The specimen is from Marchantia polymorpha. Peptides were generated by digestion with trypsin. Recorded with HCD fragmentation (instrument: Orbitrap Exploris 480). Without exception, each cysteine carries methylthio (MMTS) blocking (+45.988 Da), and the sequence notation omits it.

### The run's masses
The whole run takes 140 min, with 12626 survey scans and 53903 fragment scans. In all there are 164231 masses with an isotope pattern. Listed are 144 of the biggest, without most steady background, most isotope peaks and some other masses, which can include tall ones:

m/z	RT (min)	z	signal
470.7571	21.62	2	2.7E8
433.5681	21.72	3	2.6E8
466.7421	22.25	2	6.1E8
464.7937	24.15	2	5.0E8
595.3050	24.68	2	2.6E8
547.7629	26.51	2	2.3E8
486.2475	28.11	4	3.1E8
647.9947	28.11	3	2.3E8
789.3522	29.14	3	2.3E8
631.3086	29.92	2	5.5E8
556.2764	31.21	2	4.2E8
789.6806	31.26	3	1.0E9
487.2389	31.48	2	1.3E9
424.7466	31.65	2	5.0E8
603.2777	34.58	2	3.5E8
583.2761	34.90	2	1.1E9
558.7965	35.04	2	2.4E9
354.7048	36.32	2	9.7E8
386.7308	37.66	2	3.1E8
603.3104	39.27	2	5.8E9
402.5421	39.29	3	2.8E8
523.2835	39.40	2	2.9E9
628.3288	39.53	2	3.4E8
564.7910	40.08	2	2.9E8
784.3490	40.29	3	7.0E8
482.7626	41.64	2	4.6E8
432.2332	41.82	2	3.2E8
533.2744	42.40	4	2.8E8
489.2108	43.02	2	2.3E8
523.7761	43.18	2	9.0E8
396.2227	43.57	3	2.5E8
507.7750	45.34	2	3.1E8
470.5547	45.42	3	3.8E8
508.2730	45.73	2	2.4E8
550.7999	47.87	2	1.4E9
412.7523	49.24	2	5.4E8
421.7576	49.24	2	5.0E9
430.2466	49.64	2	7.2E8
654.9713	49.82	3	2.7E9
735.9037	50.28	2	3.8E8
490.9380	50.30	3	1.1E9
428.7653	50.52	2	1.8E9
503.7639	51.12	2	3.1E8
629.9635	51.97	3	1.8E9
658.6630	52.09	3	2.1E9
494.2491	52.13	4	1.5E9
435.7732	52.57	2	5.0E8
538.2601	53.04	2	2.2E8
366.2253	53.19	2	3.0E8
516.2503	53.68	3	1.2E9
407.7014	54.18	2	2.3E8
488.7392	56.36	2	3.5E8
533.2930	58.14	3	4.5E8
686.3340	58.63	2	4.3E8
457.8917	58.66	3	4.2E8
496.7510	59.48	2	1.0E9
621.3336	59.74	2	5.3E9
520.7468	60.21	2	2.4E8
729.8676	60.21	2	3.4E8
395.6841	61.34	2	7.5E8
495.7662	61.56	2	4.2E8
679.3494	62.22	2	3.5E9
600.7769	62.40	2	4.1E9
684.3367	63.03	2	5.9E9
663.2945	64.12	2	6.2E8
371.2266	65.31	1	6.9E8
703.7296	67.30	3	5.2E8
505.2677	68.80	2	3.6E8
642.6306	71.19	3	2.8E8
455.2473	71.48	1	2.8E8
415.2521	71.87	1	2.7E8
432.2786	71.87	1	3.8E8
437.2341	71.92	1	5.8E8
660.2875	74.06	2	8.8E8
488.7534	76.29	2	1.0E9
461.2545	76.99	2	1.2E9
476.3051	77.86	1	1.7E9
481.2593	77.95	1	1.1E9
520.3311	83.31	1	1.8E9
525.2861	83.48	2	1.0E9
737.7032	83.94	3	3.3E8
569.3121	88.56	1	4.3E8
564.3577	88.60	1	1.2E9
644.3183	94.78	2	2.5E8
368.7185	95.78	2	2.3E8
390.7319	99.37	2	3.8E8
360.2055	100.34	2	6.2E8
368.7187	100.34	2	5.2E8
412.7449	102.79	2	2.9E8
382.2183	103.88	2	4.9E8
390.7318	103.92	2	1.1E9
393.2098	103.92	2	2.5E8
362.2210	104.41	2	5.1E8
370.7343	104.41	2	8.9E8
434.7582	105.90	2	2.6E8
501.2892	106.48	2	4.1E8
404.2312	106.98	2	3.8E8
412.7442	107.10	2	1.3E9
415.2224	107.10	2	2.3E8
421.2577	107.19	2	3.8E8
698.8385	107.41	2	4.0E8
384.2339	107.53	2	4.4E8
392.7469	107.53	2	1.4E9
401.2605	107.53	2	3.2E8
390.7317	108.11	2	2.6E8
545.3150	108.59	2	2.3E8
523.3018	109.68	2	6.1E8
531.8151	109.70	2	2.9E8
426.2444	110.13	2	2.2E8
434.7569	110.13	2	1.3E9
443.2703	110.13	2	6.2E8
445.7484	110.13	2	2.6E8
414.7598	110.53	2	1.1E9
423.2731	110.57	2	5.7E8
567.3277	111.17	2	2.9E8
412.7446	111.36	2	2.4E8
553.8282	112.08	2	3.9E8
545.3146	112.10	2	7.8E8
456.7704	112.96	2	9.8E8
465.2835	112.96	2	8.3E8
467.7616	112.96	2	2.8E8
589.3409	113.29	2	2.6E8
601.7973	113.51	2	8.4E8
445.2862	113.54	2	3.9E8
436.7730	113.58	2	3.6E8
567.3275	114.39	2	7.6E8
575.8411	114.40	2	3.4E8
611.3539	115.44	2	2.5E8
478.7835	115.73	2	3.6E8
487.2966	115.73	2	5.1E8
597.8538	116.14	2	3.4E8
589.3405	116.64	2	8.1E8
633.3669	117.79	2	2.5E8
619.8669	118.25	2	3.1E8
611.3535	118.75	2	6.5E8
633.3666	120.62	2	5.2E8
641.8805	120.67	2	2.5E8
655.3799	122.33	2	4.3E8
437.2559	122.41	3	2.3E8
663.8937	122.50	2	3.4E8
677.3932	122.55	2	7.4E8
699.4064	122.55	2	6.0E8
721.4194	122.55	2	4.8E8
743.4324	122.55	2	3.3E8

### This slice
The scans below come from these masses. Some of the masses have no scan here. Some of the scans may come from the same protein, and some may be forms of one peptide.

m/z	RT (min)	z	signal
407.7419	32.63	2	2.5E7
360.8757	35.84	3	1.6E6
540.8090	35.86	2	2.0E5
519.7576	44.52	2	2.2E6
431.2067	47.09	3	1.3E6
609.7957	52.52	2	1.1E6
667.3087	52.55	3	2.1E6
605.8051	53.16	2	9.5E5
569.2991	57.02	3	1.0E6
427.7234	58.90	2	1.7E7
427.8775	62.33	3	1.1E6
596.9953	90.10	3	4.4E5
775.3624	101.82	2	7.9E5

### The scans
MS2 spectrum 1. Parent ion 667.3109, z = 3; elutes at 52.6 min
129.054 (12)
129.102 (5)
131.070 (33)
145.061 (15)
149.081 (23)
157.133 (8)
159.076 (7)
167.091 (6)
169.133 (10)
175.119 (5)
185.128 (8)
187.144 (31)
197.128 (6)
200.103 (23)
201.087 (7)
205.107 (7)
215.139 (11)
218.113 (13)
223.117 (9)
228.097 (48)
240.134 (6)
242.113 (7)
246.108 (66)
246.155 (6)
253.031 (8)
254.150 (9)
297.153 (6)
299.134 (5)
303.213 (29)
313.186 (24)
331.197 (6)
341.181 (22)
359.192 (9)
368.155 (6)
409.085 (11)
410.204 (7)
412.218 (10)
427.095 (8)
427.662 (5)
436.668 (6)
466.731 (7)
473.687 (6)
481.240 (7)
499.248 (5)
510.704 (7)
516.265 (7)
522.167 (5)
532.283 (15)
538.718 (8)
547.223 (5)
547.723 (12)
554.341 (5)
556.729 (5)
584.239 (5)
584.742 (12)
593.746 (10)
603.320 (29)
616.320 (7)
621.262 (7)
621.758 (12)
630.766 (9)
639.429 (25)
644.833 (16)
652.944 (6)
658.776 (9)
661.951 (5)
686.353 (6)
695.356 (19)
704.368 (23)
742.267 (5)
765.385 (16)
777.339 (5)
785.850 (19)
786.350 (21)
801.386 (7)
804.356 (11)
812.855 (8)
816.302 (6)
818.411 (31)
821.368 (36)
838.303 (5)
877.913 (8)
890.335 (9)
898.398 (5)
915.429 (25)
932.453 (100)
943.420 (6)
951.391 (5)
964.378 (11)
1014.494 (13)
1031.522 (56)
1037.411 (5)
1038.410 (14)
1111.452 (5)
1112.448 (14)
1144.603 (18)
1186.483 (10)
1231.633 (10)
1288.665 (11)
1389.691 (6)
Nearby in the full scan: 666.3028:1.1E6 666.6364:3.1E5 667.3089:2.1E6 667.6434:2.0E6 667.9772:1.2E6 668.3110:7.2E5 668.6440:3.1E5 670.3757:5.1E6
Proposed peptide: unknown

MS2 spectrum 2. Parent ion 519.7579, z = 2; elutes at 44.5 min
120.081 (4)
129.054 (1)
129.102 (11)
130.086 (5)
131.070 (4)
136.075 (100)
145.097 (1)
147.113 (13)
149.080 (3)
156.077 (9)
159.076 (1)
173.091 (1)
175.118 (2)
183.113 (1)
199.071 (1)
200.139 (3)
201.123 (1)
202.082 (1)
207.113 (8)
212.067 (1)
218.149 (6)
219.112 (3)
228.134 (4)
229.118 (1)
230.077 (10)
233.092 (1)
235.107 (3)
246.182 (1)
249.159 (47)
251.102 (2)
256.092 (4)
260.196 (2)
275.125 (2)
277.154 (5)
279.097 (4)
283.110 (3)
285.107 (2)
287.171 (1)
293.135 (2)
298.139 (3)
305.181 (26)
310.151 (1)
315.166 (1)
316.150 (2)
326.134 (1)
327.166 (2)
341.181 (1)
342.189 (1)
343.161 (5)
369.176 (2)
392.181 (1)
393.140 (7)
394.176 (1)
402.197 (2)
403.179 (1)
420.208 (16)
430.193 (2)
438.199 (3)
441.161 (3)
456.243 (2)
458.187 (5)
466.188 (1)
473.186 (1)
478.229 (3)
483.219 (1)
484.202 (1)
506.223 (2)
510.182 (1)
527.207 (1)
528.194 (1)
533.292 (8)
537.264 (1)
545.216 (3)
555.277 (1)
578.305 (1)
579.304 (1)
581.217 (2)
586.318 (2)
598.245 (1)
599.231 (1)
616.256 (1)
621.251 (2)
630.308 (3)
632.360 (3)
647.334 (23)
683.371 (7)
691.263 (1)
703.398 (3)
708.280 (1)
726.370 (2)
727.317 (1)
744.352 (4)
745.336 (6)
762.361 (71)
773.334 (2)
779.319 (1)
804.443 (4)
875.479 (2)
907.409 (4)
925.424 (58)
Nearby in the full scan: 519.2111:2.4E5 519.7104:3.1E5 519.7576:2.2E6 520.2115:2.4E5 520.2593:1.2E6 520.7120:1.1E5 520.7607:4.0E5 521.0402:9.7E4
Proposed peptide: IYDNLDSAK
Certainty: secure, 99%
Protein: 40S ribosomal protein S24 (AXG93_1040s1250, A0A176VGK8)
Peaks accounted for: 129.102 = y1-H2O | 130.086 = y1-NH3 | 136.075 = immonium Y | 147.113 = y1 | 159.076 = SA internal | 200.139 = y2-H2O | 201.123 = y2-NH3 | 202.082 = DN-CO internal | 218.149 = y2 | 228.134 = NL internal | 229.118 = LD internal | 230.077 = DN internal | 249.159 = a2 | 251.102 = YD-CO internal | 277.154 = b2 | 279.097 = YD internal | 287.171 = y3-H2O | 298.139 = LDS-H2O internal | 305.181 = y3 | 315.166 = y6-H2O^2+ | 316.150 = LDS internal | 343.161 = DNL internal | 392.181 = b3 | 393.140 = YDN internal | 402.197 = y4-H2O | 403.179 = y4-NH3 | 420.208 = y4 | 430.193 = NLDS internal | 458.187 = DNLD internal | 478.229 = a4 | 506.223 = b4 | 533.292 = y5 | 630.308 = y6-NH3 | 647.334 = y6 | 744.352 = y7-H2O | 745.336 = y7-NH3 | 762.361 = y7 | 907.409 = y8-H2O | 925.424 = y8

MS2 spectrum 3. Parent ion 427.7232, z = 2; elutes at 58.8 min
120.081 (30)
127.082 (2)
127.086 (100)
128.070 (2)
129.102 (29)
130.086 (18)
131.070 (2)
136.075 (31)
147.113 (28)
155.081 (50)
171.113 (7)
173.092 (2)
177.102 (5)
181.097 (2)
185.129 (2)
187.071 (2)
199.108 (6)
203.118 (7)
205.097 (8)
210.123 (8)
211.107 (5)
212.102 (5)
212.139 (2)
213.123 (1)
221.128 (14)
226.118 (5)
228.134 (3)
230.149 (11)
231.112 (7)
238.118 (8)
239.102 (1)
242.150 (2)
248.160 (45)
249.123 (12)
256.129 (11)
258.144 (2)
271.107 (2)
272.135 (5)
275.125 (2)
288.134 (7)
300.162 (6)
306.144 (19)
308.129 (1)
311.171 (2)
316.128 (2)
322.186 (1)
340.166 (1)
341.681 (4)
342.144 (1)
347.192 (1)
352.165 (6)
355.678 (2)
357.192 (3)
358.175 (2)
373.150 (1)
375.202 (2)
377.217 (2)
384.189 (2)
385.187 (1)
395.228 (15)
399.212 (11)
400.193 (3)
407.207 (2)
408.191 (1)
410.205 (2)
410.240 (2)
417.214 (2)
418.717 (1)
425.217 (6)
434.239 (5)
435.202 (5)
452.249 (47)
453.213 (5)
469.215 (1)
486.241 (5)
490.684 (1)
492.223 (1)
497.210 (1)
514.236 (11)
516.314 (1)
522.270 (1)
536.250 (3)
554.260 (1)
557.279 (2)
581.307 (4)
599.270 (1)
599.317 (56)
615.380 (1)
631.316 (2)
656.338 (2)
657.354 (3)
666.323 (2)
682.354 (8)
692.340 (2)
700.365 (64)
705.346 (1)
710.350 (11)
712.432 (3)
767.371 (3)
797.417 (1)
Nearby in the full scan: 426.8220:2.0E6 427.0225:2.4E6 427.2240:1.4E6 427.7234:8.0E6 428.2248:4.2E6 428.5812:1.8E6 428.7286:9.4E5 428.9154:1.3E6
Proposed peptide: GPTFGFTK
Certainty: secure, 99%
Protein: Uncharacterized protein (AXG93_424s1050, A0A176WDR9)
Peaks accounted for: 120.081 = immonium F | 127.086 = a2 | 129.102 = y1-H2O | 130.086 = y1-NH3 | 147.113 = y1 | 155.081 = b2 | 171.113 = PT-CO internal | 177.102 = FG-CO internal | 181.097 = PT-H2O internal | 199.108 = PT internal | 205.097 = FG internal | 221.128 = TF-CO internal | 228.134 = a3 | 230.149 = y2-H2O | 231.112 = TF-H2O internal | 238.118 = b3-H2O | 248.160 = y2 | 249.123 = TF internal | 256.129 = b3 | 288.134 = TFG-H2O internal | 300.162 = y5^2+ | 306.144 = TFG internal | 341.681 = y6-H2O^2+ | 352.165 = FGF internal | 377.217 = y3-H2O | 385.187 = b4-H2O | 395.228 = y3 | 399.212 = y7^2+ | 418.717 = precursor-H2O^2+ | 434.239 = y4-H2O | 452.249 = y4 | 453.213 = TFGF internal | 581.307 = y5-H2O | 599.317 = y5 | 682.354 = y6-H2O | 700.365 = y6 | 797.417 = y7
Probably co-isolated: RDQNYPGAIAIHHPNVAEK (5+, m/z 426.82): 272.135 = b2 | 347.192 = y3 | 400.193 = b3 | 514.236 = b4 | 657.354 = y6

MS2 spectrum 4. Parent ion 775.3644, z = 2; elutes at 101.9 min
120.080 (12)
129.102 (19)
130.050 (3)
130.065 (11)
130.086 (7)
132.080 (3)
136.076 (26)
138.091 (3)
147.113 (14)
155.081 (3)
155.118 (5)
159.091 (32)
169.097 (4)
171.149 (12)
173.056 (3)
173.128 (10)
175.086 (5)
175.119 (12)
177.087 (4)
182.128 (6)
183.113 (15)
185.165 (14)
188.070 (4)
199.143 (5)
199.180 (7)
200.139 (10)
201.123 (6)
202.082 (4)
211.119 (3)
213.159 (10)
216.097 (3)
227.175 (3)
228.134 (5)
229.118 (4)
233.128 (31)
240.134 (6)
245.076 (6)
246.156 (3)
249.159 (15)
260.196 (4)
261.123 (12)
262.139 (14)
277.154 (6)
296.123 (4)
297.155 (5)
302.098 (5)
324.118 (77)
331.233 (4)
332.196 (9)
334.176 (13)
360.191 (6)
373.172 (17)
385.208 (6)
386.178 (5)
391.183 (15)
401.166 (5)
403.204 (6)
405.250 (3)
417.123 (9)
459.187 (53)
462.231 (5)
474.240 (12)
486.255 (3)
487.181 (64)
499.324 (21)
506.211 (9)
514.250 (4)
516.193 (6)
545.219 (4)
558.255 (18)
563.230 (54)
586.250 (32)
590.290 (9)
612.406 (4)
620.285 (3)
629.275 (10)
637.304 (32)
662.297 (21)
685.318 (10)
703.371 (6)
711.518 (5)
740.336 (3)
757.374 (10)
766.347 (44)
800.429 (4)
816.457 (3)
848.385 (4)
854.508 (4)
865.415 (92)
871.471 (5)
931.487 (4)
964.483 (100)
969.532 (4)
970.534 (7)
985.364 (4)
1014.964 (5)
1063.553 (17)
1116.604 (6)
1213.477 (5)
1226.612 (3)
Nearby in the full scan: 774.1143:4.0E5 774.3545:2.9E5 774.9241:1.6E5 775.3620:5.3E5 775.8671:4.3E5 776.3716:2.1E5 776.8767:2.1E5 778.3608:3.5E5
Proposed peptide: [Gln->pyro-Glu]-QDPYVVVEYANNR
Certainty: secure, 99%
Protein: C2 domain-containing protein (AXG93_17s1130, A0A176VHY6)
Peaks accounted for: 136.076 = immonium Y | 171.149 = VV-CO internal | 175.119 = y1 | 199.143 = VV internal | 201.123 = VE-CO internal | 229.118 = VE internal | 233.128 = PY-CO internal | 261.123 = PY internal | 296.123 = a3 | 324.118 = b3 | 360.191 = PYV internal | 386.178 = y3-NH3 | 403.204 = y3 | 459.187 = a4 | 474.240 = y4 | 487.181 = b4 | 558.255 = a5 | 586.250 = b5 | 637.304 = y5 | 685.318 = b6 | 766.347 = y6 | 848.385 = y7-NH3 | 865.415 = y7 | 964.483 = y8 | 1063.553 = y9 | 1226.612 = y10

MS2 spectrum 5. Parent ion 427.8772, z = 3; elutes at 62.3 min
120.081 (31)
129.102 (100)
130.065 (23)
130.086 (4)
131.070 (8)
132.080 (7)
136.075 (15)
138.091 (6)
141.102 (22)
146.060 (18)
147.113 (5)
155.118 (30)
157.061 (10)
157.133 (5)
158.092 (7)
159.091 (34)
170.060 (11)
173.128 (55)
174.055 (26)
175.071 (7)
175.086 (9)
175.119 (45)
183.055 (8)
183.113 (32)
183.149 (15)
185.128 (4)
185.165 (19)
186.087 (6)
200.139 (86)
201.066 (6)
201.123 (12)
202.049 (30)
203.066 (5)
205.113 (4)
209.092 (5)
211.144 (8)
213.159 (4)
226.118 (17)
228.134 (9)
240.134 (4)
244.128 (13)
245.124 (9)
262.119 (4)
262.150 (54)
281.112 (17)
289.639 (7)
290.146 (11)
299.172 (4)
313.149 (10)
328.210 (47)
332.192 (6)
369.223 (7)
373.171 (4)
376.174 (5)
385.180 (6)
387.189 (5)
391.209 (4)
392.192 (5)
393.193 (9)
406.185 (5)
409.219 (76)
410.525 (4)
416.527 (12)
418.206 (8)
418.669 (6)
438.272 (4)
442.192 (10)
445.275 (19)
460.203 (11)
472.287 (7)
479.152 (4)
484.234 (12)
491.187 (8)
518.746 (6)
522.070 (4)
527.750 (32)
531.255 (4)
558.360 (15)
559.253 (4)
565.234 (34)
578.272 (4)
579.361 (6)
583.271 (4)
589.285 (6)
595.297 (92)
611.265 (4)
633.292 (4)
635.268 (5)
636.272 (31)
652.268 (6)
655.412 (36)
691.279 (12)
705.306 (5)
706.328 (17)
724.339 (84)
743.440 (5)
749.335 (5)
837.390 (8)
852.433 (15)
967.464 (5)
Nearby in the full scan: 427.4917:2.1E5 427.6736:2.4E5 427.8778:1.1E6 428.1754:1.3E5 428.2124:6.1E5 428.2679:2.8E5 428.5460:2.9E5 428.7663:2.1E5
Proposed peptide: NLSDKEWFSR
Certainty: secure, 99%
Protein: C2 domain-containing protein (AXG93_17s1130, A0A176VHY6)
Peaks accounted for: 120.081 = immonium F | 158.092 = y1-NH3 | 159.091 = immonium W | 175.119 = y1 | 200.139 = a2 | 205.113 = y3^2+ | 228.134 = b2 | 245.124 = y2-NH3 | 262.150 = y2 | 289.639 = y4-NH3^2+ | 373.171 = DKE internal | 391.209 = y3-H2O | 392.192 = y3-NH3 | 409.219 = y3 | 418.206 = y6-NH3^2+ | 460.203 = SDKE internal | 484.234 = y7^2+ | 518.746 = y8-H2O^2+ | 527.750 = y8^2+ | 559.253 = DKEW internal | 578.272 = y4-NH3 | 595.297 = y4 | 706.328 = y5-H2O | 724.339 = y5 | 852.433 = y6 | 967.464 = y7

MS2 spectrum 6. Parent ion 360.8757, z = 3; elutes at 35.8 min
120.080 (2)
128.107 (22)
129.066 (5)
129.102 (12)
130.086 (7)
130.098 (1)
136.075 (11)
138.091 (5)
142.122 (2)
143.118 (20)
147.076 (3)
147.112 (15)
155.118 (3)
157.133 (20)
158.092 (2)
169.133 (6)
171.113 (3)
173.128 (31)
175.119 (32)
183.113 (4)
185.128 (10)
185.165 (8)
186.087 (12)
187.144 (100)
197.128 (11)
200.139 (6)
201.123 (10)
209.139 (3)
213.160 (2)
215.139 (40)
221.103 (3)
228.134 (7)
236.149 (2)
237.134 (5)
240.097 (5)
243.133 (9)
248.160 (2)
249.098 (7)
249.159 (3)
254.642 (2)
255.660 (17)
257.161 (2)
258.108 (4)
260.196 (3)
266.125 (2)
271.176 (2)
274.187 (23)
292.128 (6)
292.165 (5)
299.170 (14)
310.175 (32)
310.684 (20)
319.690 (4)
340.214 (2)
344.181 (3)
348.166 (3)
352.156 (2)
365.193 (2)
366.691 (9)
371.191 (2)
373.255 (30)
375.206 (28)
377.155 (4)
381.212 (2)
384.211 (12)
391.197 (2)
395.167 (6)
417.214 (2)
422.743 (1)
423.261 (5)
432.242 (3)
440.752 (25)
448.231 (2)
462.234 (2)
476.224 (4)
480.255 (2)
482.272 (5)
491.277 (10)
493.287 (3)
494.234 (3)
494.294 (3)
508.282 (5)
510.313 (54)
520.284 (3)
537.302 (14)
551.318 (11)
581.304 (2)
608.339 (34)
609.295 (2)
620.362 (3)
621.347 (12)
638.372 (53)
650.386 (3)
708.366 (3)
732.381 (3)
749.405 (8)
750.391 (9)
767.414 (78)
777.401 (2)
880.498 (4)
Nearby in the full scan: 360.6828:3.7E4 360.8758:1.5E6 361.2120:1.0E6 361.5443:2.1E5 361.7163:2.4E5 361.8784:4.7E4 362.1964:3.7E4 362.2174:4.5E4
Proposed peptide: VTLEQHVVR
Certainty: secure, 99%
Protein: Uncharacterized protein (AXG93_1487s1060, A0A176WN42)
Peaks accounted for: 158.092 = y1-NH3 | 173.128 = a2 | 175.119 = y1 | 183.113 = b2-H2O | 187.144 = TL-CO internal | 197.128 = TL-H2O internal | 201.123 = b2 | 209.139 = HV-CO internal | 215.139 = TL internal | 237.134 = HV internal | 240.097 = EQ-H2O internal | 243.133 = LE internal | 255.660 = y4^2+ | 257.161 = y2-NH3 | 258.108 = EQ internal | 266.125 = QH internal | 274.187 = y2 | 319.690 = y5^2+ | 344.181 = TLE internal | 365.193 = QHV internal | 371.191 = LEQ internal | 373.255 = y3 | 375.206 = y6-H2O^2+ | 377.155 = EQH-H2O internal | 384.211 = y6^2+ | 395.167 = EQH internal | 432.242 = y7-NH3^2+ | 440.752 = y7^2+ | 482.272 = y8-H2O^2+ | 491.277 = y8^2+ | 493.287 = y4-NH3 | 494.234 = EQHV internal | 510.313 = y4 | 621.347 = y5-NH3 | 638.372 = y5 | 708.366 = b6 | 749.405 = y6-H2O | 750.391 = y6-NH3 | 767.414 = y6 | 880.498 = y7

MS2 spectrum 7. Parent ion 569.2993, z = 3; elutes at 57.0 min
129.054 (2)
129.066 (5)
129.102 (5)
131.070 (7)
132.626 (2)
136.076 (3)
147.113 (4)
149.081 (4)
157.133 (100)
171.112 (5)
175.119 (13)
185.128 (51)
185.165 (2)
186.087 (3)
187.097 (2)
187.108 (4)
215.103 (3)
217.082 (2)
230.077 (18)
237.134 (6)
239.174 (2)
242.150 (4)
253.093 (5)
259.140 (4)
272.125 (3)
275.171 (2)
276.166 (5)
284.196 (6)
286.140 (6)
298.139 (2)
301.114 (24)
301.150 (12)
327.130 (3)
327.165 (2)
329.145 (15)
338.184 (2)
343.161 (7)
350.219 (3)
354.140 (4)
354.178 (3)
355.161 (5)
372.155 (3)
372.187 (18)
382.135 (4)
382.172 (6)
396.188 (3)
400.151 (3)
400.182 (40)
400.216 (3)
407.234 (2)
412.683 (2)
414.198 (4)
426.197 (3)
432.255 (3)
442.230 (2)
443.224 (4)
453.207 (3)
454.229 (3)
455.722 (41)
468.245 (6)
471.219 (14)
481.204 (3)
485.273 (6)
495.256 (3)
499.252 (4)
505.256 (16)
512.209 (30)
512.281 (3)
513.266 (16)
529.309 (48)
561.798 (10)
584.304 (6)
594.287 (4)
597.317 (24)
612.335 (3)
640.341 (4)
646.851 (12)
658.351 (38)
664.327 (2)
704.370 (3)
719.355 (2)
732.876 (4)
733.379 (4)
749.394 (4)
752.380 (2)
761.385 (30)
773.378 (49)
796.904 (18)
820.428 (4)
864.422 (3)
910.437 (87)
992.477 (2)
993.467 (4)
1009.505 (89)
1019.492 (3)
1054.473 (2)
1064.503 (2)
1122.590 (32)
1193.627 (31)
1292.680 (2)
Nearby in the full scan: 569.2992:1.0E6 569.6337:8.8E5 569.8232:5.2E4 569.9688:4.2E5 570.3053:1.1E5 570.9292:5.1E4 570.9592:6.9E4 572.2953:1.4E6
Proposed peptide: LAGGDVAIVHDEPGVTR
Certainty: secure, 99%
Protein: GTPase Der (AXG93_3242s1310, A0A176WHE9)
Peaks accounted for: 129.066 = AG internal | 157.133 = a2 | 171.112 = VA internal | 175.119 = y1 | 185.128 = b2 | 186.087 = AGG internal | 187.108 = DV-CO internal | 215.103 = DV internal | 230.077 = GGD internal | 237.134 = VH internal | 242.150 = b3 | 253.093 = HD internal | 259.140 = y2-NH3 | 272.125 = GDV internal | 276.166 = y2 | 284.196 = VAI internal | 286.140 = DVA internal | 301.114 = AGGD internal | 329.145 = GGDV internal | 343.161 = GDVA internal | 350.219 = IVH internal | 382.135 = HDE internal | 396.188 = b5-H2O | 414.198 = b5 | 432.255 = y4 | 455.722 = y8^2+ | 481.204 = VHDE internal | 485.273 = a6 | 495.256 = b6-H2O | 505.256 = y9^2+ | 512.281 = y5-NH3 | 513.266 = b6 | 529.309 = y5 | 561.798 = y10^2+ | 584.304 = b7 | 597.317 = y11^2+ | 640.341 = y6-H2O | 646.851 = y12^2+ | 658.351 = y6 | 704.370 = y13^2+ | 732.876 = y14^2+ | 733.379 = y14^2+ iso1 | 752.380 = y15-H2O^2+ | 761.385 = y15^2+ | 773.378 = y7 | 796.904 = y16^2+ | 910.437 = y8 | 992.477 = y9-NH3 | 1009.505 = y9 | 1122.590 = y10 | 1193.627 = y11

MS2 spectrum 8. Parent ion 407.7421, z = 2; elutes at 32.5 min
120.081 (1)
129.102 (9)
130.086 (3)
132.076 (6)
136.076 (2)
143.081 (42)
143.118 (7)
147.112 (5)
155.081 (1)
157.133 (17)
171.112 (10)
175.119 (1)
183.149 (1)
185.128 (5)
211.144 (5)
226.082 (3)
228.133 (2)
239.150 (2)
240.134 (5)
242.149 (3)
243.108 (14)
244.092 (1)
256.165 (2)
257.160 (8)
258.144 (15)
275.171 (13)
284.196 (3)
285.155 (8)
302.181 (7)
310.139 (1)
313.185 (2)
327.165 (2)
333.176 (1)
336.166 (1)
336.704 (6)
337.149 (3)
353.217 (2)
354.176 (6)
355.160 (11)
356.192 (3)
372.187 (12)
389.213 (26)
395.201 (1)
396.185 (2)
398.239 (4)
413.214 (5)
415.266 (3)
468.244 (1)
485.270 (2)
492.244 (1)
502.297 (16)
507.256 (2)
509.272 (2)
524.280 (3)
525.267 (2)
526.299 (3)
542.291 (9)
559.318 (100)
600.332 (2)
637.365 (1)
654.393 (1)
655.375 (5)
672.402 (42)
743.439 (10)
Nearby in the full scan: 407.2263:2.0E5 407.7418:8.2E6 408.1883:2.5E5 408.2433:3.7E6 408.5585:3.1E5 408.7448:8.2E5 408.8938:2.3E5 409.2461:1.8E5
Proposed peptide: AALGLNQK
Certainty: secure, 99%
Protein: Uncharacterized protein (AXG93_424s1050, A0A176WDR9)
Peaks accounted for: 129.102 = y1-H2O | 130.086 = y1-NH3 | 143.081 = b2 | 143.118 = LG-CO internal | 147.112 = y1 | 157.133 = AL-CO internal | 171.112 = LG internal | 185.128 = AL internal | 228.133 = LN internal | 242.149 = ALG internal | 243.108 = NQ internal | 256.165 = b3 | 257.160 = y2-H2O | 258.144 = y2-NH3 | 275.171 = y2 | 284.196 = LGL internal | 285.155 = GLN internal | 313.185 = b4 | 336.704 = y6^2+ | 356.192 = LNQ internal | 372.187 = y3-NH3 | 389.213 = y3 | 398.239 = LGLN internal | 413.214 = GLNQ internal | 485.270 = y4-NH3 | 502.297 = y4 | 542.291 = y5-NH3 | 559.318 = y5 | 655.375 = y6-NH3 | 672.402 = y6 | 743.439 = y7

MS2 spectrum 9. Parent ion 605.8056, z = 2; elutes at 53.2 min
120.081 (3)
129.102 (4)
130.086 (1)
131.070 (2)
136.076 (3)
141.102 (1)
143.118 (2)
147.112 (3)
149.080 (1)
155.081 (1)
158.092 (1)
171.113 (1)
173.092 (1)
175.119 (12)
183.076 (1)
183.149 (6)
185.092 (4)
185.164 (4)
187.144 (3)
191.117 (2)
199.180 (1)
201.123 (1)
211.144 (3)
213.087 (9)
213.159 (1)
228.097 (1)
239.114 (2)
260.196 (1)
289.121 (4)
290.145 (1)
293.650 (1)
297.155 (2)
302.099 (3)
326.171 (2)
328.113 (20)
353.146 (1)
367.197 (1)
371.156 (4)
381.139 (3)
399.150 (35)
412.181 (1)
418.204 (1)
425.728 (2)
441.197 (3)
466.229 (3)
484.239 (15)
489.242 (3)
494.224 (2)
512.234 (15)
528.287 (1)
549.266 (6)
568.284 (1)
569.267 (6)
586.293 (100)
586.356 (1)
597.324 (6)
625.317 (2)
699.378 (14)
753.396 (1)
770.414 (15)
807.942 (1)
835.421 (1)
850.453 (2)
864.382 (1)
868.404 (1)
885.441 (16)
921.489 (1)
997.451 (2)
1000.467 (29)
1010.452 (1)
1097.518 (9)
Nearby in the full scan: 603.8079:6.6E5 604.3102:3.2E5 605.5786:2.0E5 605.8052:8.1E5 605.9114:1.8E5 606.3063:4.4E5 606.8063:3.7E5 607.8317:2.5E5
Proposed peptide: LPDDAIPAQDR
Certainty: secure, 99%
Protein: Cytochrome b5 heme-binding domain-containing protein (AXG93_4492s1230, A0A176W6Z5)
Peaks accounted for: 158.092 = y1-NH3 | 175.119 = y1 | 183.149 = a2 | 185.092 = PD-CO internal | 211.144 = b2 | 213.087 = PD internal | 290.145 = y2 | 293.650 = y5^2+ | 297.155 = PAQ internal | 302.099 = DDA internal | 326.171 = b3 | 328.113 = PDD internal | 399.150 = PDDA internal | 412.181 = PAQD internal | 418.204 = y3 | 441.197 = b4 | 484.239 = a5 | 489.242 = y4 | 494.224 = b5-H2O | 512.234 = b5 | 549.266 = y10^2+ | 568.284 = y5-H2O | 569.267 = y5-NH3 | 586.293 = y5 | 597.324 = a6 | 625.317 = b6 | 699.378 = y6 | 770.414 = y7 | 885.441 = y8 | 1000.467 = y9 | 1097.518 = y10

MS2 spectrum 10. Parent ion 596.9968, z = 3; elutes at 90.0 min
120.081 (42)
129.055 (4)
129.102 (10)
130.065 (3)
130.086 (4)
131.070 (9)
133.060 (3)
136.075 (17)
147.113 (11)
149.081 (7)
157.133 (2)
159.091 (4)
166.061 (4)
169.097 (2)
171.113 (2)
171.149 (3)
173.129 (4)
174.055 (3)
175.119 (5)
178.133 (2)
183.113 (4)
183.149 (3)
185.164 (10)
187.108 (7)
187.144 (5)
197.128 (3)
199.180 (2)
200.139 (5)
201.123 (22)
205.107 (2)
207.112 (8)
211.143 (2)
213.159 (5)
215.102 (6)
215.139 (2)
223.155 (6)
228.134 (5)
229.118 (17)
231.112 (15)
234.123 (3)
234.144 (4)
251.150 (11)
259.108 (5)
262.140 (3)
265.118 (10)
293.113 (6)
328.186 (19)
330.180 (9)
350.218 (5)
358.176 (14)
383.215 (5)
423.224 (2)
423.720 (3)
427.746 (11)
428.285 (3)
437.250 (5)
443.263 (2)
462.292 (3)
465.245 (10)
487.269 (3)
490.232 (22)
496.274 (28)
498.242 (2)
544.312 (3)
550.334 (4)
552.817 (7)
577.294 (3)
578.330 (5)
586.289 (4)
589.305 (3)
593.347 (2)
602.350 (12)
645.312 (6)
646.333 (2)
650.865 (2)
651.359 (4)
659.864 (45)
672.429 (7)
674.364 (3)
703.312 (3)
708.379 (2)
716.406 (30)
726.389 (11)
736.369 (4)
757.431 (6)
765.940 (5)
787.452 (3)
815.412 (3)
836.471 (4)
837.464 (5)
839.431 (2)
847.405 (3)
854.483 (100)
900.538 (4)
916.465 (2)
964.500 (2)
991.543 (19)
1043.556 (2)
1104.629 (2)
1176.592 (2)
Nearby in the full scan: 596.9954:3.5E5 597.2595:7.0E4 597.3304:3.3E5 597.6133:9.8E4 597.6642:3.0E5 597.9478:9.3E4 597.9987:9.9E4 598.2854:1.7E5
Proposed peptide: [Gln->pyro-Glu]-QFVIDVLHPGRPNVSK
Certainty: secure, 99%
Protein: 40S ribosomal protein S24 (AXG93_1040s1250, A0A176VGK8)
Peaks accounted for: 120.081 = immonium F | 129.102 = y1-H2O | 130.086 = y1-NH3 | 147.113 = y1 | 169.097 = VS-H2O internal | 185.164 = VI-CO internal | 187.108 = VS internal | 213.159 = VI internal | 215.102 = DV internal | 223.155 = LH-CO internal | 231.112 = a2 | 234.144 = y2 | 251.150 = LH internal | 259.108 = b2 | 330.180 = a3 | 350.218 = VLH internal | 358.176 = b3 | 427.746 = y8^2+ | 465.245 = DVLH internal | 487.269 = y9-H2O^2+ | 496.274 = y9^2+ | 544.312 = y5 | 552.817 = y10^2+ | 586.289 = b5 | 593.347 = y11-H2O^2+ | 602.350 = y11^2+ | 650.865 = y12-H2O^2+ | 659.864 = y12^2+ | 716.406 = y13^2+ | 757.431 = y7 | 765.940 = y14^2+ | 836.471 = y8-H2O | 837.464 = y8-NH3 | 854.483 = y8 | 991.543 = y9 | 1104.629 = y10
Probably co-isolated: DIVQFVPMDK (2+, m/z 596.31): 229.118 = b2 | 262.140 = y2 | 328.186 = b3 | 490.232 = y4 | 589.305 = y5 | 736.369 = y6

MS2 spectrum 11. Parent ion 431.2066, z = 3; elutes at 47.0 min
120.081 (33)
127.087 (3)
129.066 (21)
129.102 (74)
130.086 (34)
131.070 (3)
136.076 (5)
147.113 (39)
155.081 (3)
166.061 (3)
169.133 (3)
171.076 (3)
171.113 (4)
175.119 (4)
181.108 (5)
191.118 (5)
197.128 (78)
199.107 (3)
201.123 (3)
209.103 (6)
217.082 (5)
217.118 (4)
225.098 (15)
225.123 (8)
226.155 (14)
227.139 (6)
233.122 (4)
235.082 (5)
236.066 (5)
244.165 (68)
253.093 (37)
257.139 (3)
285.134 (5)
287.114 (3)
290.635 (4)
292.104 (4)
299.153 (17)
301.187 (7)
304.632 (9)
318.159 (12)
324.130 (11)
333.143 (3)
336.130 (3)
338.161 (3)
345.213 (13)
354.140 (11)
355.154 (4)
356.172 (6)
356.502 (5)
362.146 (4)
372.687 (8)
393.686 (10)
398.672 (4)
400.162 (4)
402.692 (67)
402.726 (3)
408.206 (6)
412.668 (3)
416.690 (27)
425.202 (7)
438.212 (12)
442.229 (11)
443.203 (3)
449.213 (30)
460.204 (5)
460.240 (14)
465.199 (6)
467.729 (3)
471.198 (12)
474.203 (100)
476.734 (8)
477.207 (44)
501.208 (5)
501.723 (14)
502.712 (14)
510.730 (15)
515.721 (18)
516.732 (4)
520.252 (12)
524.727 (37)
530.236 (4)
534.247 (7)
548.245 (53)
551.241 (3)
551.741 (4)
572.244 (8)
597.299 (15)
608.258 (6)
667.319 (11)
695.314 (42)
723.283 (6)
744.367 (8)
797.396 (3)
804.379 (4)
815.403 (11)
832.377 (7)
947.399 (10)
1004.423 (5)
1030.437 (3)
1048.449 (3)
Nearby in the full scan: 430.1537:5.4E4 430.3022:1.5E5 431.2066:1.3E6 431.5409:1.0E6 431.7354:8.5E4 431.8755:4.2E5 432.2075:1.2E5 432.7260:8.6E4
Proposed peptide: [Gln->pyro-Glu]-QIDHAFHDTPK
Certainty: secure, 99%
Protein: Uncharacterized protein (MARPO_0082s0032, A0A2R6WK22)
Peaks accounted for: 120.081 = immonium F | 129.102 = y1-H2O | 130.086 = y1-NH3 | 147.113 = y1 | 171.113 = TP-CO internal | 181.108 = HA-CO internal | 197.128 = a2 | 199.107 = TP internal | 209.103 = HA internal | 217.082 = DT internal | 225.098 = DH-CO internal | 225.123 = b2 | 226.155 = y2-H2O | 227.139 = y2-NH3 | 244.165 = y2 | 253.093 = DH internal | 257.139 = FH-CO internal | 285.134 = FH internal | 299.153 = y5^2+ | 318.159 = y8^3+ | 324.130 = DHA internal | 336.130 = HDT-H2O internal | 345.213 = y3 | 354.140 = HDT internal | 356.172 = HAF internal | 356.502 = y9^3+ | 372.687 = y6^2+ | 400.162 = FHD internal | 408.206 = y7^2+ | 416.690 = b7^2+ | 425.202 = precursor-H2O^3+ | 442.229 = y4-H2O | 449.213 = a4 | 460.240 = y4 | 465.199 = b8-H2O^2+ | 467.729 = y8-H2O^2+ | 471.198 = DHAF internal | 474.203 = b8^2+ | 476.734 = y8^2+ | 477.207 = b4 | 501.208 = FHDT internal | 515.721 = b9-H2O^2+ | 520.252 = a5 | 524.727 = b9^2+ | 530.236 = b5-H2O | 534.247 = y9^2+ | 548.245 = b5 | 597.299 = y5 | 667.319 = a6 | 695.314 = b6 | 744.367 = y6 | 797.396 = y7-H2O | 804.379 = a7 | 815.403 = y7 | 832.377 = b7 | 947.399 = b8 | 1030.437 = b9-H2O | 1048.449 = b9

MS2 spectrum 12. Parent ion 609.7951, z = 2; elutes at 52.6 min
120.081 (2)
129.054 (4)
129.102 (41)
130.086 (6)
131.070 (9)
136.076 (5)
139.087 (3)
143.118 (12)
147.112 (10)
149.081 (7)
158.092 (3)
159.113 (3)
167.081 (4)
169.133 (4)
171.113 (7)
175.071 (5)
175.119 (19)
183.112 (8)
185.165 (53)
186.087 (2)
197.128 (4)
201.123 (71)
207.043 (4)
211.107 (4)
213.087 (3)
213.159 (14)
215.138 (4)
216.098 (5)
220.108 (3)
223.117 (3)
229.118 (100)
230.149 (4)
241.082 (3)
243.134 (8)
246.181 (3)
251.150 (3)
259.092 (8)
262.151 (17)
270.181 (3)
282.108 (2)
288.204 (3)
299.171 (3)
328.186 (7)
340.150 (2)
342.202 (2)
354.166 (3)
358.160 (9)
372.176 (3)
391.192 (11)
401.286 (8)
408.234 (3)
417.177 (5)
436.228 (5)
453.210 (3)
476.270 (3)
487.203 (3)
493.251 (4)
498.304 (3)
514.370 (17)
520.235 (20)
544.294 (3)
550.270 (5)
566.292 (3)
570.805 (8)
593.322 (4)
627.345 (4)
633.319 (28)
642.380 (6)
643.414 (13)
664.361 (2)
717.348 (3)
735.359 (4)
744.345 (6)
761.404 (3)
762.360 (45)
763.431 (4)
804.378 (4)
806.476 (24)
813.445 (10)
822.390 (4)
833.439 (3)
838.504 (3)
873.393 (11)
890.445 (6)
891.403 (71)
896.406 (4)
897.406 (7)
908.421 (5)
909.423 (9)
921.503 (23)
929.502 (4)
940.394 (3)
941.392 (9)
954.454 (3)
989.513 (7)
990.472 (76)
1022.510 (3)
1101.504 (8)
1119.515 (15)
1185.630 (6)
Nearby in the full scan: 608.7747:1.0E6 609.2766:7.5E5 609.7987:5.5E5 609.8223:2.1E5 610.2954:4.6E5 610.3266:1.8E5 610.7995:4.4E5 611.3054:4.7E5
Proposed peptide: VEVEEIEESR
Certainty: secure, 99%
Protein: GTPase Der (AXG93_3242s1310, A0A176WHE9)
Peaks accounted for: 158.092 = y1-NH3 | 175.119 = y1 | 201.123 = a2 | 211.107 = b2-H2O | 215.138 = EI-CO internal | 229.118 = b2 | 241.082 = EE-H2O internal | 243.134 = EI internal | 259.092 = EE internal | 262.151 = y2 | 328.186 = b3 | 340.150 = EVE-H2O internal | 354.166 = EEI-H2O internal | 358.160 = EVE internal | 372.176 = EEI internal | 391.192 = y3 | 487.203 = EVEE internal | 520.235 = y4 | 633.319 = y5 | 744.345 = y6-H2O | 762.360 = y6 | 873.393 = y7-H2O | 891.403 = y7 | 990.472 = y8 | 1101.504 = y9-H2O | 1119.515 = y9

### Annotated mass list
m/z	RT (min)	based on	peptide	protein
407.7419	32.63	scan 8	AALGLNQK	Uncharacterized protein (A0A176WDR9)
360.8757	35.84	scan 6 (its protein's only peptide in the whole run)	VTLEQHVVR	Uncharacterized protein (A0A176WN42) (rests on one peptide)
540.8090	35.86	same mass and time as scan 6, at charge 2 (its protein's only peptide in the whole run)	VTLEQHVVR	Uncharacterized protein (A0A176WN42) (rests on one peptide)
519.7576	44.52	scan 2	IYDNLDSAK	40S ribosomal protein S24 (A0A176VGK8)
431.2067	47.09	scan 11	[Gln->pyro-Glu]-QIDHAFHDTPK	Uncharacterized protein (A0A2R6WK22)
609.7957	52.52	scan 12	VEVEEIEESR	GTPase Der (A0A176WHE9)
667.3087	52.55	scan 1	unknown	-
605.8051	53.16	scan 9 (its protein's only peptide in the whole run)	LPDDAIPAQDR	Cytochrome b5 heme-binding domain-containing protein (A0A176W6Z5) (rests on one peptide)
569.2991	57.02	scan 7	LAGGDVAIVHDEPGVTR	GTPase Der (A0A176WHE9)
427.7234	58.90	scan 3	GPTFGFTK	Uncharacterized protein (A0A176WDR9)
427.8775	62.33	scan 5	NLSDKEWFSR	C2 domain-containing protein (A0A176VHY6)
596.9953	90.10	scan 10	[Gln->pyro-Glu]-QFVIDVLHPGRPNVSK	40S ribosomal protein S24 (A0A176VGK8)
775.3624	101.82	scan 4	[Gln->pyro-Glu]-QDPYVVVEYANNR	C2 domain-containing protein (A0A176VHY6)

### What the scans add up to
- Scans 2 and 10: 2 peptides of 40S ribosomal protein S24 (AXG93_1040s1250, A0A176VGK8). These scans cover residues 24-39 and 78-86 of its 137 residues.
- Scans 3 and 8: 2 peptides of Uncharacterized protein (AXG93_424s1050, A0A176WDR9). These scans cover residues 192-207 of its 281 residues.
- Scans 4 and 5: 2 peptides of C2 domain-containing protein (AXG93_17s1130, A0A176VHY6). These scans cover residues 22-44 of its 341 residues.
- Scans 7 and 12: 2 peptides of GTPase Der (AXG93_3242s1310, A0A176WHE9). These scans cover residues 150-159 and 185-201 of its 663 residues.